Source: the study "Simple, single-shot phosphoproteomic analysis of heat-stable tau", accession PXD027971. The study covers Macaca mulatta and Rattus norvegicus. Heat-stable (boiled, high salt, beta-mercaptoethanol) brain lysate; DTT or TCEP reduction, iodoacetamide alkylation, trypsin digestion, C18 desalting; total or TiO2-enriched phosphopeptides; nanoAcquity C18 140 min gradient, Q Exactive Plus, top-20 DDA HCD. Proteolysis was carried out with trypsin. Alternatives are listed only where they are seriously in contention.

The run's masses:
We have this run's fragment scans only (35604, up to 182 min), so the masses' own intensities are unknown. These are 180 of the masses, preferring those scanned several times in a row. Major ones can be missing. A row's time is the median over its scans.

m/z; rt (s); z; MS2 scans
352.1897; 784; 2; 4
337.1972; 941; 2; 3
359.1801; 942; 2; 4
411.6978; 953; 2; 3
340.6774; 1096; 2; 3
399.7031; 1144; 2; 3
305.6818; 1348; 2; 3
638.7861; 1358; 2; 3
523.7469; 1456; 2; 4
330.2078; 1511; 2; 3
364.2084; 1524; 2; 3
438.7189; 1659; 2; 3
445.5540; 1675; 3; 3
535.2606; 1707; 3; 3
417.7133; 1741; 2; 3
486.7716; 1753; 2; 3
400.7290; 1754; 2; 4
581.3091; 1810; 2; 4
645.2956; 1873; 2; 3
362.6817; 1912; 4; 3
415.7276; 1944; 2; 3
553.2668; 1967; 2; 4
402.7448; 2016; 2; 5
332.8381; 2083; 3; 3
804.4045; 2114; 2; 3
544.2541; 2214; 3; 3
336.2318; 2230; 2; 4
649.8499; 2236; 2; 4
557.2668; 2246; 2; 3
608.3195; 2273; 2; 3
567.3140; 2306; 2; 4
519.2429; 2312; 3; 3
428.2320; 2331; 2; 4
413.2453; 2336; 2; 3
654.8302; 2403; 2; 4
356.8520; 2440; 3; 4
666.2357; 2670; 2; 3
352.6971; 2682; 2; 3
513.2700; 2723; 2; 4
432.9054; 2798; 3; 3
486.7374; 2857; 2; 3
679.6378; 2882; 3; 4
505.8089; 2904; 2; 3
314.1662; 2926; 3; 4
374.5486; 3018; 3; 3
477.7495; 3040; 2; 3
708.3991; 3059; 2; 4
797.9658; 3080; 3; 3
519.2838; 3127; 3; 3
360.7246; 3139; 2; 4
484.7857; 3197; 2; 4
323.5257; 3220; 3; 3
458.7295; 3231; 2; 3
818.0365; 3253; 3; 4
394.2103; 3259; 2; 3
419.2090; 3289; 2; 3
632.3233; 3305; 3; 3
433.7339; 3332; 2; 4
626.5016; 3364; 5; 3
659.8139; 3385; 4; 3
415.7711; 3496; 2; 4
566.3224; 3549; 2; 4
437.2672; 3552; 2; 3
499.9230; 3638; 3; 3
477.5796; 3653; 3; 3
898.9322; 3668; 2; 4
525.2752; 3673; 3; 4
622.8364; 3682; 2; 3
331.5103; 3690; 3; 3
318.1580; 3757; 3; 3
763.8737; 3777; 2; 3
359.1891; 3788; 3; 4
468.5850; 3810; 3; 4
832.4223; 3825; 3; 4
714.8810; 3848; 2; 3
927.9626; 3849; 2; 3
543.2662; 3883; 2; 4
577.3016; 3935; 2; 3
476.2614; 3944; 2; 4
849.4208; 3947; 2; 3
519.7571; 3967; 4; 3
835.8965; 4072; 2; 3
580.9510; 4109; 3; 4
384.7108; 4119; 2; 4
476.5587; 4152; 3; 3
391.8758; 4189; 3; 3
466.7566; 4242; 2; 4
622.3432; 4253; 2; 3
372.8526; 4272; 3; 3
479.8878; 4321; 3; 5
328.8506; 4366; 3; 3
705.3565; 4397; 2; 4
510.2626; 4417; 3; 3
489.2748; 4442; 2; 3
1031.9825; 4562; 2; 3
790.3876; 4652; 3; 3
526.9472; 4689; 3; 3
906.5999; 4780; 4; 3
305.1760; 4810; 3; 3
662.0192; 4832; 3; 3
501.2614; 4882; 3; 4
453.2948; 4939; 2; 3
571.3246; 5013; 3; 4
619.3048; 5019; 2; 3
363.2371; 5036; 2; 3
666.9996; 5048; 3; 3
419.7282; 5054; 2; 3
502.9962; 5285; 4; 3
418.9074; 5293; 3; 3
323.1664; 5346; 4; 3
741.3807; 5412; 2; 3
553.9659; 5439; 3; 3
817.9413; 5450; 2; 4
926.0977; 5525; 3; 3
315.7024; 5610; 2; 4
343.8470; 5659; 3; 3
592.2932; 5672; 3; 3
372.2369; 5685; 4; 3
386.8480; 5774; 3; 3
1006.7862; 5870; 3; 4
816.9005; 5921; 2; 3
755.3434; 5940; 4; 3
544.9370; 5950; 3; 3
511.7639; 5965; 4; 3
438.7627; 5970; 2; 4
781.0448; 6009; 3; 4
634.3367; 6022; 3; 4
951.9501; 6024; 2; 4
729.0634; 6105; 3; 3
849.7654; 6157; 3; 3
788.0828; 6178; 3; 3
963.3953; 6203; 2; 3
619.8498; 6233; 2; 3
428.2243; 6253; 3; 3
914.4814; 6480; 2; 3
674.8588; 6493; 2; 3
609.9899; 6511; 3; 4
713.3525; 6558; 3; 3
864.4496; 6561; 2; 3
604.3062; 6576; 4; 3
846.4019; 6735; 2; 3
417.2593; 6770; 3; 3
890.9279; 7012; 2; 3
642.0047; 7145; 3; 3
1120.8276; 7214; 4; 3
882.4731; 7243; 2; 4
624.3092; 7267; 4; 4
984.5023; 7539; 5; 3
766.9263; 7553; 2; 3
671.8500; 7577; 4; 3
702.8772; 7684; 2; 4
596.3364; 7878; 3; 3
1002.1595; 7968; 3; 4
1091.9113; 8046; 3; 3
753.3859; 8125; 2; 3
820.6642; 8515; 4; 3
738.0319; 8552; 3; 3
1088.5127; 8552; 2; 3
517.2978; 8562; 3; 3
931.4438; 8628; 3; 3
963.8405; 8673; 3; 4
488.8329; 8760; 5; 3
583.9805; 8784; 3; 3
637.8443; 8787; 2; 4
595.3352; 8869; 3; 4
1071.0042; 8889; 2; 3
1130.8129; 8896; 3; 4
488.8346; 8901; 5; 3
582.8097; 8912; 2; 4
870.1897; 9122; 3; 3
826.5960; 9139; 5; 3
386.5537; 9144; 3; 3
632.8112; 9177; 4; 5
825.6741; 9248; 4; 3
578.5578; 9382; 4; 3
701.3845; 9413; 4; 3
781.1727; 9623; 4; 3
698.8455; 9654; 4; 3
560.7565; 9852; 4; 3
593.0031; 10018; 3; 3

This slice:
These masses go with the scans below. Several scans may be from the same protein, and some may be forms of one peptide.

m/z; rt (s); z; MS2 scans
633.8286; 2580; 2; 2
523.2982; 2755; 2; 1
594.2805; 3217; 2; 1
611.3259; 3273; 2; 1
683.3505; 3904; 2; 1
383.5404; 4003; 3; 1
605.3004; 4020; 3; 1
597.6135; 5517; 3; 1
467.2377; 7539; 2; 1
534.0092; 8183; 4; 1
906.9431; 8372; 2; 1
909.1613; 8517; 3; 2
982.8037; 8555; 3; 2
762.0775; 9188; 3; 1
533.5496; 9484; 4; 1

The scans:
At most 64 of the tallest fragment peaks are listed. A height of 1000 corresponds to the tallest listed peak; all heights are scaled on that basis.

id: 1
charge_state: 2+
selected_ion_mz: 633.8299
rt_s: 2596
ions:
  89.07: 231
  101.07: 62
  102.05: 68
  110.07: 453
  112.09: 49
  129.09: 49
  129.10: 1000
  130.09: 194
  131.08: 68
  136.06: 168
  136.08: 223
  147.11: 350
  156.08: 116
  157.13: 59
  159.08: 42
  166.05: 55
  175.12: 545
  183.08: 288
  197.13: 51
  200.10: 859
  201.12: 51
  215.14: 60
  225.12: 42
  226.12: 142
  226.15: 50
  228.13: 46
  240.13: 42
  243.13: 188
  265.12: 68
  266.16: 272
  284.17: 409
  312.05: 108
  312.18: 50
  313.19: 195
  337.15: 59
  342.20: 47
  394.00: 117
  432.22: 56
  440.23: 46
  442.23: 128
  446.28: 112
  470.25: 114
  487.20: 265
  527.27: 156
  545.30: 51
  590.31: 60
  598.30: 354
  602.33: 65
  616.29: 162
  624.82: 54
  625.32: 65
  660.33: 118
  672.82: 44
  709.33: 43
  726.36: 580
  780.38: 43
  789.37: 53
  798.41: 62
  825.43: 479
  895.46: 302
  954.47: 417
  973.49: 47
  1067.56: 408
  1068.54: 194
Matched peaks: 101.07 imm(Q), 102.05 imm(E), 110.07 imm(H), 112.09 imm(R-NH3), 131.08 int AS-CO, 159.08 int AS, 175.12 y1, 183.08 b2-NH3, 200.10 b2, 215.14 int LE-CO, 225.12 int LE-H2O, 228.13 int VQ, 243.13 int LE, 312.18 y2, 313.19 b3, 342.20 int LEV, 440.23 y3, 442.23 b4, 527.27 y4, 598.30 y5, 624.82 precursor-H2O^2, 625.32 precursor-NH3^2, 709.33 y6-NH3, 726.36 y6, 825.43 y7, 954.47 y8, 1067.56 y9
Putative IDs:
  AQLEVQASQHR (99%)
From: CAP-Gly domain containing linker protein 2 (CLIP2, I2CUS1)

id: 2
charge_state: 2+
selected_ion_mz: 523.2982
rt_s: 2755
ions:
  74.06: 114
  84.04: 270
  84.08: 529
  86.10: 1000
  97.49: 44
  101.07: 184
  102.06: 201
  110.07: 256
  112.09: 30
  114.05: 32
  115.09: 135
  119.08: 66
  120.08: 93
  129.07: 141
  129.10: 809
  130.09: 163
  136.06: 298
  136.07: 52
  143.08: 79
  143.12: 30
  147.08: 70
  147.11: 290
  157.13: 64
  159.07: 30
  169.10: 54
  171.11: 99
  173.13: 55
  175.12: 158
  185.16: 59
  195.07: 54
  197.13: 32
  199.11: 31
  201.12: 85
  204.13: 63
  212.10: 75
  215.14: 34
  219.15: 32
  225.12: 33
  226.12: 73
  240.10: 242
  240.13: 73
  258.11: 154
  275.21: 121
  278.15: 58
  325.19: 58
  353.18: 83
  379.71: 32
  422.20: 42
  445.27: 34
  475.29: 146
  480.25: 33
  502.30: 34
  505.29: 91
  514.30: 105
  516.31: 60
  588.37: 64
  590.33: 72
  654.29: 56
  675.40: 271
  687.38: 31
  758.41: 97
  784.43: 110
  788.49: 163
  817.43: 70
Matched peaks: 84.04 imm(E-H2O), 84.08 imm(K-NH3), 86.10 imm(L/I), 101.07 imm(Q), 102.06 a1, 129.10 y1-H2O, 130.09 y1-NH3, 147.11 y1, 240.10 b2-H2O, 258.11 b2, 275.21 y2, 353.18 b3-H2O, 475.29 y4, 514.30 precursor-H2O^2, 588.37 y5, 675.40 y6, 788.49 y7
Putative IDs:
  EQISLAEKK (99%)
From: CAP-Gly domain containing linker protein 2 (CLIP2, I2CUS1)

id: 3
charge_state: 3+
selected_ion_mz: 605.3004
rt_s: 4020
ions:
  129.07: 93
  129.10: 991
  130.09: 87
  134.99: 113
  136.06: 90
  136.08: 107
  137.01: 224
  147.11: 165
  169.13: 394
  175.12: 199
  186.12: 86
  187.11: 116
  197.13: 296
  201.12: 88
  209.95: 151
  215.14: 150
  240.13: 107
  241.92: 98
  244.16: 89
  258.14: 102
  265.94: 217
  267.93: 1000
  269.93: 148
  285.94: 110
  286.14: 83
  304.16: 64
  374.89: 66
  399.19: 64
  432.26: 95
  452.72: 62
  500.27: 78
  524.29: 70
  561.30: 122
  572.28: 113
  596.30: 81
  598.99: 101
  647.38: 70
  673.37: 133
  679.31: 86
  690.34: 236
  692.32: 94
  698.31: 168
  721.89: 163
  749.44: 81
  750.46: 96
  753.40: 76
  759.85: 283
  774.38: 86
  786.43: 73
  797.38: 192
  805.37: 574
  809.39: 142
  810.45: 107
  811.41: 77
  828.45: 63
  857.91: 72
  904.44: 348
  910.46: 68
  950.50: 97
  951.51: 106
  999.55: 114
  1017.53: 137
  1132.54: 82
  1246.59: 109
Matched peaks: 169.13 a2, 175.12 y1, 197.13 b2, 304.16 y2, 432.26 y3, 452.72 y7^2, 561.30 y4, 572.28 y15^3, 679.31 y11-NH3^2, 690.34 y5, 759.85 y13^2, 797.38 b8, 805.37 y6, 809.39 y14^2, 857.91 y15^2, 904.44 y7, 910.46 b9, 1017.53 y8, 1132.54 y9, 1246.59 y10
Putative IDs:
  VPVGSQNDLVDEEKER (99%)
From: Thymocyte selection associated (THEMIS, F7FZ66)

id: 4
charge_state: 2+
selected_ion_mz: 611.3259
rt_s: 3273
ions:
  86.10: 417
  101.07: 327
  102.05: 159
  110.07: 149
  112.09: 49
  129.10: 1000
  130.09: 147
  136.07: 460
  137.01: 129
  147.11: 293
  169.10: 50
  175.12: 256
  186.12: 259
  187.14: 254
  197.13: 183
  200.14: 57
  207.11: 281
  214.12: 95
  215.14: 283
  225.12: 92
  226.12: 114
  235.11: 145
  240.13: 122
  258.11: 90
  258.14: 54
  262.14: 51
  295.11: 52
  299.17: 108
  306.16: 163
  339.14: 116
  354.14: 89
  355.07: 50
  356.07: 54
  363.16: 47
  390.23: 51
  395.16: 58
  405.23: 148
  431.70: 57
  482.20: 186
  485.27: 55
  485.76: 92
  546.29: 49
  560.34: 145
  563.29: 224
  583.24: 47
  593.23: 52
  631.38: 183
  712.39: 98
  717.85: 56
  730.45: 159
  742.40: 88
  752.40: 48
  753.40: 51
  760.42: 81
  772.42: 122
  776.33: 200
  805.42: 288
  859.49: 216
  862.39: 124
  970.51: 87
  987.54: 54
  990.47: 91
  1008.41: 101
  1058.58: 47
Matched peaks: 86.10 imm(L/I), 101.07 imm(Q), 102.05 imm(E), 129.10 y1-H2O, 130.09 y1-NH3, 136.07 imm(Y), 147.11 y1, 207.11 a2, 235.11 b2, 262.14 y2, 363.16 b3, 390.23 y3, 485.27 y9-H2O^2, 485.76 y9-NH3^2, 560.34 y5, 631.38 y6, 730.45 y7, 859.49 y8, 970.51 y9-NH3, 987.54 y9, 1058.58 y10
Putative IDs:
  YAQEVAGLKDK (99%)
From: CAP-Gly domain containing linker protein 2 (CLIP2, I2CUS1)

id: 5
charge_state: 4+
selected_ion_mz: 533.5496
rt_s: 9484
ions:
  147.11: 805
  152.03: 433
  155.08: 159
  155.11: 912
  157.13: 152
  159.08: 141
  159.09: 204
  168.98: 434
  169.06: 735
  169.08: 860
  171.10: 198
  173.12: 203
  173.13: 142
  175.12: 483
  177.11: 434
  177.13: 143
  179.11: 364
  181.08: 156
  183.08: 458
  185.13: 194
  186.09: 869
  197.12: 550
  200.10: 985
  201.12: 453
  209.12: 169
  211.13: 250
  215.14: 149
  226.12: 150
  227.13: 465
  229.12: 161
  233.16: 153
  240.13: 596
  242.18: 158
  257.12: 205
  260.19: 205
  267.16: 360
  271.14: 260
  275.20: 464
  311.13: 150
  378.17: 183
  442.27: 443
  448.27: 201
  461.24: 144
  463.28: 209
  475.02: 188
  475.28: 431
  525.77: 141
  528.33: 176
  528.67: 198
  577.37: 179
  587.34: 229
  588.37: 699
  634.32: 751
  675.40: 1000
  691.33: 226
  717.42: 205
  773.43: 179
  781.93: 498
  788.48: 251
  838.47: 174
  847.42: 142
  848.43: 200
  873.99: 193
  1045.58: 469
Against scan 2, this peptide measures about 1085.59 Da heavier. Shared peaks include scan 2's y1, y2, y4, y5, y6 and y7.
Matched peaks: 147.11 y1, 169.06 b2-NH3, 186.09 b2, 257.12 b3, 271.14 int AQA, 275.20 y2, 461.24 int AIEF, 475.28 y4, 587.34 y10^2, 588.37 y5, 675.40 y6, 717.42 y12^2, 773.43 y13-NH3^2, 781.93 y13^2, 788.48 y7, 838.47 y14^2, 873.99 y15^2, 1045.58 y9
Putative IDs:
  GQAQAIEFLKEQISLAEKK (99%)
From: CAP-Gly domain containing linker protein 2 (CLIP2, I2CUS1)

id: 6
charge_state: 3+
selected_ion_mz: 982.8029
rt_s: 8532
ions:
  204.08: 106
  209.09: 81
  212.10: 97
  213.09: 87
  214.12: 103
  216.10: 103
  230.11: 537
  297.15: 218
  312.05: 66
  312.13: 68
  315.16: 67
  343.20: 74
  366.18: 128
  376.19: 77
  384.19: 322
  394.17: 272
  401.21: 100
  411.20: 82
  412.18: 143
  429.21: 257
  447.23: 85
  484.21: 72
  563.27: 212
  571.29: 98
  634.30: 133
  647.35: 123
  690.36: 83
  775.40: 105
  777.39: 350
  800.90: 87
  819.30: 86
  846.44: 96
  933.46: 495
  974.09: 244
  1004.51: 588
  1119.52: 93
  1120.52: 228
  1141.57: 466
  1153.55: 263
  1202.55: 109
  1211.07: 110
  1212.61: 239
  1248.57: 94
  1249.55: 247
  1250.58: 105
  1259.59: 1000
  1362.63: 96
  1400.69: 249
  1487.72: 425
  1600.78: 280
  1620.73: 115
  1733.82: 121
Matched peaks: 212.10 int NP, 213.09 int PN(deam), 214.12 b3, 216.10 int TN, 230.11 int ASA, 297.15 b4-H2O, 315.16 b4, 376.19 y4, 401.21 a5, 411.20 b5-H2O, 412.18 b5-NH3, 429.21 b5, 447.23 y5, 571.29 y12^2, 647.35 y7, 775.40 y8, 800.90 y17^2, 846.44 y9, 933.46 y10, 1004.51 y11, 1141.57 y12, 1153.55 y24^2, 1202.55 y25-NH3^2, 1211.07 y25^2, 1212.61 y13, 1250.58 b26^2, 1259.59 y26^2, 1400.69 y15, 1487.72 y16, 1600.78 y17
Putative IDs:
  VGGTNPN(deam)GGSFEEVLSSTAHASAQSLAGGSR (95%)
From: TPD52 like 1 (TPD52L1, A0A5F8APT0)

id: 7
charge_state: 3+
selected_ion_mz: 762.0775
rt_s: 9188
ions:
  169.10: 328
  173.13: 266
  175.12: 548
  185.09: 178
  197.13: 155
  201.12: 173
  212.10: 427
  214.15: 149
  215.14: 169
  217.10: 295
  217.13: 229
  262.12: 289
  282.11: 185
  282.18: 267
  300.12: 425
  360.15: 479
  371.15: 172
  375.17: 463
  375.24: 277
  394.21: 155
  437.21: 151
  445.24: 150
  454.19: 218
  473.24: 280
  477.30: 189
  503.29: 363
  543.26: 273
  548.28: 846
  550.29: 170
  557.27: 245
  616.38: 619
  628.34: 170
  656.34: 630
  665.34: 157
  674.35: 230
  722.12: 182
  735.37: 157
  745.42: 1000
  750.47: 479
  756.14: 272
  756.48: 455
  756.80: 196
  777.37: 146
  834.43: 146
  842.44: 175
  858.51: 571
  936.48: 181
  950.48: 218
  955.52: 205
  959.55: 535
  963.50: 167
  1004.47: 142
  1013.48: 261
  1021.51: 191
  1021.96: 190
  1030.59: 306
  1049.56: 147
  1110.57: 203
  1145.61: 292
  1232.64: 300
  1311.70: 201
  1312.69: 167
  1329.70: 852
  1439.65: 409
Matched peaks: 169.10 b2-H2O, 173.13 int SL-CO, 175.12 y1, 185.09 int PS, 197.13 int TL-H2O, 201.12 int SL, 212.10 int PN, 215.14 int TL, 282.11 int PSD-H2O, 282.18 b3-H2O, 300.12 int PSD, 371.15 int PSDA, 375.17 int PNY, 375.24 y3, 445.24 int YPAI, 503.29 y4, 543.26 int PNYPA, 616.38 y5, 656.34 b6-H2O, 665.34 y12^2, 674.35 b6, 745.42 y6, 842.44 b8, 858.51 y7, 955.52 b9, 959.55 y8, 1030.59 y9, 1049.56 y19^2, 1145.61 y10, 1232.64 y11, 1311.70 y12-H2O, 1312.69 y12-NH3, 1329.70 y12
Putative IDs:
  VSLPNYPAIPSDATLEIQSLR (99%)
From: Aggrecan core protein (EGK_17808, G7MYR8)

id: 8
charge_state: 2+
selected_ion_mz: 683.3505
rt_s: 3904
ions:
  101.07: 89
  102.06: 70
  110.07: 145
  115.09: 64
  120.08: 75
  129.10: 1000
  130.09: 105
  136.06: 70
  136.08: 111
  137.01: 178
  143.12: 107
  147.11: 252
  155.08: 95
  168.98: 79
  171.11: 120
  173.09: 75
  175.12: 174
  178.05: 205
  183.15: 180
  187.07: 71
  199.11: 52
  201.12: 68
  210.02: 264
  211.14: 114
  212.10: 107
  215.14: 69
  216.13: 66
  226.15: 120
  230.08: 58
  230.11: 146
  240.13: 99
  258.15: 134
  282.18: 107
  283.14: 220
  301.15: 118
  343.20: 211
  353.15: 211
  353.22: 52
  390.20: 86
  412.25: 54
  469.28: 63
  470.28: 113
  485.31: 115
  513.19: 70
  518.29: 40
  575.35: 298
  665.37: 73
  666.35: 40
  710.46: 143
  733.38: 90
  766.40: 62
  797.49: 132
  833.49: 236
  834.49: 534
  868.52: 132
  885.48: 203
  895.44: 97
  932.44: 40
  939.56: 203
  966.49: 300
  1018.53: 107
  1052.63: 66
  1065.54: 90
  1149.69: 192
Matched peaks: 101.07 a2, 102.06 imm(E), 120.08 imm(F), 129.10 y1-H2O, 130.09 y1-NH3, 147.11 y1, 212.10 b3-H2O, 230.11 b3, 258.15 y2-H2O, 283.14 b4-H2O, 301.15 b4, 390.20 y3, 518.29 y4, 665.37 y5, 766.40 y6, 895.44 y7, 966.49 y8, 1065.54 y9
Putative IDs:
  GATAVAETFKNEK (90%)
From: Thymocyte selection associated (THEMIS, F7FZ66)

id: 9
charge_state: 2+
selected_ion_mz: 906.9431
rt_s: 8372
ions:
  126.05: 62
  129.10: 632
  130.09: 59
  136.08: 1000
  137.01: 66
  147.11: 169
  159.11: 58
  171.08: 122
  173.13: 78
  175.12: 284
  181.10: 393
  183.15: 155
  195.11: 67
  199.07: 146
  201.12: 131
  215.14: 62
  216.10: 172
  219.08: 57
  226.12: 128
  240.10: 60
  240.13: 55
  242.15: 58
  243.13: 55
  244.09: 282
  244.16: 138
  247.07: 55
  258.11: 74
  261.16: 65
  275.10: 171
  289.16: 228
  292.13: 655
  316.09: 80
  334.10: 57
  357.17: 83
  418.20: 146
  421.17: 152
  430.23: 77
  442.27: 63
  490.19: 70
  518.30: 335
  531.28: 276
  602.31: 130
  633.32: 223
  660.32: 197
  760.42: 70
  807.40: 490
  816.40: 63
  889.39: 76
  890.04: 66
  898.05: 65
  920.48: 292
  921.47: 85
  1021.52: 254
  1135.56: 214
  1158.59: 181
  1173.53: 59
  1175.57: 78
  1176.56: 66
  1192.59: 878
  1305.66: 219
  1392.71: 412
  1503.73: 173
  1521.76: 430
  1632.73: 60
Matched peaks: 136.08 imm(Y), 173.13 int SL-CO, 175.12 y1, 201.12 int SL, 215.14 int TI, 216.10 int NT, 240.10 int QE-H2O, 243.13 int EL, 244.09 int EN, 258.11 int QE, 261.16 int IF, 275.10 b2-NH3, 289.16 y2, 292.13 b2, 357.17 int LEN, 418.20 y3, 421.17 b3, 490.19 b4-H2O, 531.28 y4, 660.32 y5, 807.40 y6, 816.40 y14-H2O^2, 920.48 y7, 1021.52 y8, 1135.56 y9, 1175.57 y10-NH3, 1192.59 y10, 1305.66 y11, 1392.71 y12, 1503.73 y13-H2O, 1521.76 y13
Putative IDs:
  YQESLGNTIFELENR (99%)
From: RING-type E3 ubiquitin transferase (PJA2, I2CYZ2)

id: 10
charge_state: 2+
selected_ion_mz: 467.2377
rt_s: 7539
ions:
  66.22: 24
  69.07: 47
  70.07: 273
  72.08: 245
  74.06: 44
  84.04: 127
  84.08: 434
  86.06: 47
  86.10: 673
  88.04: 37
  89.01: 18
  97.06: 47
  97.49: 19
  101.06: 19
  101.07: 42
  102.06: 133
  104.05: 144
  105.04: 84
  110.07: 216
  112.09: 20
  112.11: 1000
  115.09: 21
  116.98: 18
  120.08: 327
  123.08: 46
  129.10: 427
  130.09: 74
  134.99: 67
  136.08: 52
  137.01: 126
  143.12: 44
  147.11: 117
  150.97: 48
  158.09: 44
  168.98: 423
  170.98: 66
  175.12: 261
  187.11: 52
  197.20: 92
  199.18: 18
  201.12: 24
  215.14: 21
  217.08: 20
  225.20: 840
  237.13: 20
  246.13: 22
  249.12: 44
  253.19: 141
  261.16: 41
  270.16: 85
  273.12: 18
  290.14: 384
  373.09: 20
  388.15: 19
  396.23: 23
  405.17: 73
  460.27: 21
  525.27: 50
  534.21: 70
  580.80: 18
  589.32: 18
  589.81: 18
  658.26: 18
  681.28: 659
Matched peaks: nothing assigned
Putative IDs: not identified

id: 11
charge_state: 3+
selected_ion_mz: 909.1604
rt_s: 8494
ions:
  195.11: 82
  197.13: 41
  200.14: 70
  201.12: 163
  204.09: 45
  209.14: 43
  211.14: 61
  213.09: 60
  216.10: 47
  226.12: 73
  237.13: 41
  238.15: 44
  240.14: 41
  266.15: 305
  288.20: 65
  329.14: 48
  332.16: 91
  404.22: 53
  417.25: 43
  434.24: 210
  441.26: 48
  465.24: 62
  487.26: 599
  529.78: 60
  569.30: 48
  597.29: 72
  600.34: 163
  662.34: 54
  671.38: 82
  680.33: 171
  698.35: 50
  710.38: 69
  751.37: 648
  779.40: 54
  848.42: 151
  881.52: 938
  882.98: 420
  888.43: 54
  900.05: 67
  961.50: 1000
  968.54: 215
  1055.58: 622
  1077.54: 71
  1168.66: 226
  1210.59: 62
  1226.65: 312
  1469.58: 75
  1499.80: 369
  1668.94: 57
Matched peaks: 195.11 int PP, 201.12 int LS, 209.14 a2, 211.14 int PL, 216.10 int SQ, 237.13 b2, 240.14 int APA, 266.15 int PPA, 332.16 b6-NH3^2, 434.24 int PPAPA, 441.26 y8^2, 465.24 b4, 487.26 y4, 529.78 b10^2, 569.30 b11-H2O^2, 600.34 y5, 671.38 y6, 680.33 b6, 751.37 b7, 779.40 b15^2, 848.42 b8, 881.52 y8, 882.98 y17^2, 961.50 b9, 968.54 y9, 1055.58 y10, 1168.66 y11, 1226.65 b12, 1499.80 y14
Putative IDs:
  HVEVSQAPLPPAPAYLSSPLALPSQR (99%)
From: NF-kappa-B essential modulator (IKBKG, F7GML8)

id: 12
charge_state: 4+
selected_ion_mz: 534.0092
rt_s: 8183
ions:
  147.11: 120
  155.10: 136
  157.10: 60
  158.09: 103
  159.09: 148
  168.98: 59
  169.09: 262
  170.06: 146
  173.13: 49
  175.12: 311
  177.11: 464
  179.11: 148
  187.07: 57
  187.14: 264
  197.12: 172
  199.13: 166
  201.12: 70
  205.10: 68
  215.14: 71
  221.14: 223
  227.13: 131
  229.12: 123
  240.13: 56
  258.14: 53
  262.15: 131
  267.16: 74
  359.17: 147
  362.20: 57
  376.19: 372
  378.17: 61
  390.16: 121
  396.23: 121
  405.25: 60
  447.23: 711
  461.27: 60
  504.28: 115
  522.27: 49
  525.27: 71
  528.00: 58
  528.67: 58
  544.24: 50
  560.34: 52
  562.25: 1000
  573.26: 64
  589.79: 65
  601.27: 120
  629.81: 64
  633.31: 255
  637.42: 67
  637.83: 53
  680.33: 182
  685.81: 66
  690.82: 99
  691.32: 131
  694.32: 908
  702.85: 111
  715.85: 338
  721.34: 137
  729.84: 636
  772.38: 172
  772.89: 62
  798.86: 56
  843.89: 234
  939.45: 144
Matched peaks: 158.09 y1-NH3, 159.09 imm(W), 175.12 y1, 187.07 int DA, 201.12 int LD-CO, 229.12 int LD, 262.15 y2, 359.17 y3-NH3, 376.19 y3, 447.23 y4, 544.24 y5-H2O, 562.25 y5, 573.26 b8^2, 601.27 b4, 629.81 b9^2, 685.81 b10-NH3^2, 694.32 b10^2, 702.85 y12^2, 729.84 b11^2, 843.89 b13^2
Putative IDs:
  WREEQMERLEALDANSR (99%)
From: Clathrin light chain (CLTA, A0A1D5RAM5)

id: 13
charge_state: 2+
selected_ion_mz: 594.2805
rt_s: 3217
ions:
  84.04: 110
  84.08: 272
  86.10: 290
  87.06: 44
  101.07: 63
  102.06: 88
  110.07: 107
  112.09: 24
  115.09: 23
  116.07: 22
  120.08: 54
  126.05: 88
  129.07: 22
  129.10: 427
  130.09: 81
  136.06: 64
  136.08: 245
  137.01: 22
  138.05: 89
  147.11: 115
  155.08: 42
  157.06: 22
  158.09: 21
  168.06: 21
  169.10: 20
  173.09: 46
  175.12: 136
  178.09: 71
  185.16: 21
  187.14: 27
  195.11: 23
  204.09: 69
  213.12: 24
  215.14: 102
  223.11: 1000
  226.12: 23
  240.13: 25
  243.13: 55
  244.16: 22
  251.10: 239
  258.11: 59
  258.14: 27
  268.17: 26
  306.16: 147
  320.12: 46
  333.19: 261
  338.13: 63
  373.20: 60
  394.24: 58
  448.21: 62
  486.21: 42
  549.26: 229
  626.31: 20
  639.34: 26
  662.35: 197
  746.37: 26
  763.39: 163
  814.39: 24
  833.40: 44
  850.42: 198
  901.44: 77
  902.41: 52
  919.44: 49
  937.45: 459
Matched peaks: 86.10 imm(L/I), 112.09 imm(R-NH3), 136.08 imm(Y), 158.09 y1-NH3, 175.12 y1, 187.14 int TL-CO, 215.14 int TL, 223.11 a2, 251.10 b2, 320.12 b3-H2O, 333.19 y3, 338.13 b3, 373.20 y7-H2O^2, 448.21 y4, 549.26 y5, 662.35 y6, 763.39 y7, 833.40 y8-NH3, 850.42 y8, 919.44 y9-H2O, 937.45 y9
Putative IDs:
  SYSSTLTDTGR (99%)
From: Sorbin and SH3 domain containing 2 (SORBS2, A0A5F7ZCW2)

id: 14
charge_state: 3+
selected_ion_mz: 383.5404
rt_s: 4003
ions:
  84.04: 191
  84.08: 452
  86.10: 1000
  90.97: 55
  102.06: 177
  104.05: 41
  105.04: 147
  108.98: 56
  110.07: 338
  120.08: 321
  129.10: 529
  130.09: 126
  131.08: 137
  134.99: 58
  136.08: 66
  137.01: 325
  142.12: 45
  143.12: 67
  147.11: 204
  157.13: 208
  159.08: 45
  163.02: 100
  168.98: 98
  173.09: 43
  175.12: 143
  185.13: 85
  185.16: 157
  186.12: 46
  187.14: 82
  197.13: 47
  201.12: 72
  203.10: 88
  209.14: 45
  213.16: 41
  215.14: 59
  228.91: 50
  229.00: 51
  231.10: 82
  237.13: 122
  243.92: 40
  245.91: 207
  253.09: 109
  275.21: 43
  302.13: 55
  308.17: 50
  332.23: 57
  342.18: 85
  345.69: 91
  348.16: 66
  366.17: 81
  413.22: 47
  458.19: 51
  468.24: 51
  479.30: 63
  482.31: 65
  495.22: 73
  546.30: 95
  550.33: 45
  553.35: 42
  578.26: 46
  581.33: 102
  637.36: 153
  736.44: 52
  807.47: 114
Matched peaks: 84.04 imm(E-H2O), 84.08 imm(K-NH3), 86.10 imm(L/I), 102.06 imm(E), 110.07 imm(H), 129.10 y1-H2O, 130.09 y1-NH3, 147.11 y1, 253.09 b2, 302.13 int ETA, 308.17 int AVH, 348.16 b3-H2O, 366.17 b3, 482.31 y4, 495.22 b4, 553.35 y5, 578.26 b5-H2O, 637.36 y6-NH3
Putative IDs:
  HDLETAVHVK (99%)
From: CAP-Gly domain containing linker protein 2 (CLIP2, I2CUS1)
Likely co-fragmented peptide: LTEAVSAFGKK (3+, m/z 384.22): 215.14 b2, 275.21 y2, 332.23 y3, 550.33 y5, 736.44 y7, 807.47 y8

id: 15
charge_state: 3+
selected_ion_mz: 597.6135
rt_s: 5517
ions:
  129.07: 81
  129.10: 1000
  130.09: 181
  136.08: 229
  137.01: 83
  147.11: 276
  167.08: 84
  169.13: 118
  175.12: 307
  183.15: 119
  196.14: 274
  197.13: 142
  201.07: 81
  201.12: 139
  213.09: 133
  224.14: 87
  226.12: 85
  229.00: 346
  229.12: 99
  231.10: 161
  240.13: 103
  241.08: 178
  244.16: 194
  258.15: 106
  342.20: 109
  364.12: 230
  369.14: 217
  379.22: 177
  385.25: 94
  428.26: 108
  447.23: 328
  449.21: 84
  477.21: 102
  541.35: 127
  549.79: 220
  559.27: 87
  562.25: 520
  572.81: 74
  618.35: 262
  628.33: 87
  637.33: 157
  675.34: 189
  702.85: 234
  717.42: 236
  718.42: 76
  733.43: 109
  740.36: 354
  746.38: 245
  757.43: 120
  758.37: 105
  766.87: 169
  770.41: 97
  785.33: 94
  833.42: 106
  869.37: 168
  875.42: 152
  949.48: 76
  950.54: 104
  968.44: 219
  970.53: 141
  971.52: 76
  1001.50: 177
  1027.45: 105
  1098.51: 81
Against scan 12, the neutral mass is about 342.19 Da lighter. Recurring here: scan 12's y1, y4, y5 and y12^2.
Matched peaks: 175.12 y1, 231.10 a2, 241.08 b2-H2O, 369.14 b3-H2O, 447.23 y4, 562.25 y5, 572.81 y10^2, 637.33 y11^2, 675.34 y6, 702.85 y12^2, 746.38 y7, 758.37 y13-NH3^2, 766.87 y13^2, 785.33 b6-H2O, 875.42 y8, 1027.45 b8-H2O
Putative IDs:
  EEQMERLEALDANSR (99%)
From: Clathrin light chain (CLTA, A0A1D5RAM5)

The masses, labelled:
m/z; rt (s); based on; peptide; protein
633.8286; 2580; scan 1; AQLEVQASQHR; CLIP2
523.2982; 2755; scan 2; EQISLAEKK; CLIP2
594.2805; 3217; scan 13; SYSSTLTDTGR; SORBS2
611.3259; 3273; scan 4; YAQEVAGLKDK; CLIP2
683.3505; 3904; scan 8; GATAVAETFKNEK; THEMIS
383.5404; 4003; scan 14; HDLETAVHVK; CLIP2
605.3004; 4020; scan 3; VPVGSQNDLVDEEKER; THEMIS
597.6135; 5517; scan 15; EEQMERLEALDANSR; CLTA
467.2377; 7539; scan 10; unlabelled; -
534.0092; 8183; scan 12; WREEQMERLEALDANSR; CLTA
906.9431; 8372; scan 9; YQESLGNTIFELENR; PJA2
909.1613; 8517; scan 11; HVEVSQAPLPPAPAYLSSPLALPSQR; IKBKG
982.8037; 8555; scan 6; VGGTNPN(deam)GGSFEEVLSSTAHASAQSLAGGSR; TPD52L1
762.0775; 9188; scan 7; VSLPNYPAIPSDATLEIQSLR; Aggrecan core protein (G7MYR8)
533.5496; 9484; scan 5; GQAQAIEFLKEQISLAEKK; CLIP2

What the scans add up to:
- Scans 1, 2, 4, 5 and 14: 5 peptides of CAP-Gly domain containing linker protein 2 (CLIP2, I2CUS1). These scans cover residues 588-598, 671-680, 705-715 and 744-762 of its 1046 residues.
- Scans 3 and 8: 2 peptides of Thymocyte selection associated (THEMIS, F7FZ66). These scans cover residues 646-661 and 665-677 of its 680 residues.
- Scans 12 and 15: 2 peptides of Clathrin light chain (CLTA, A0A1D5RAM5). These scans cover residues 113-129 of its 248 residues.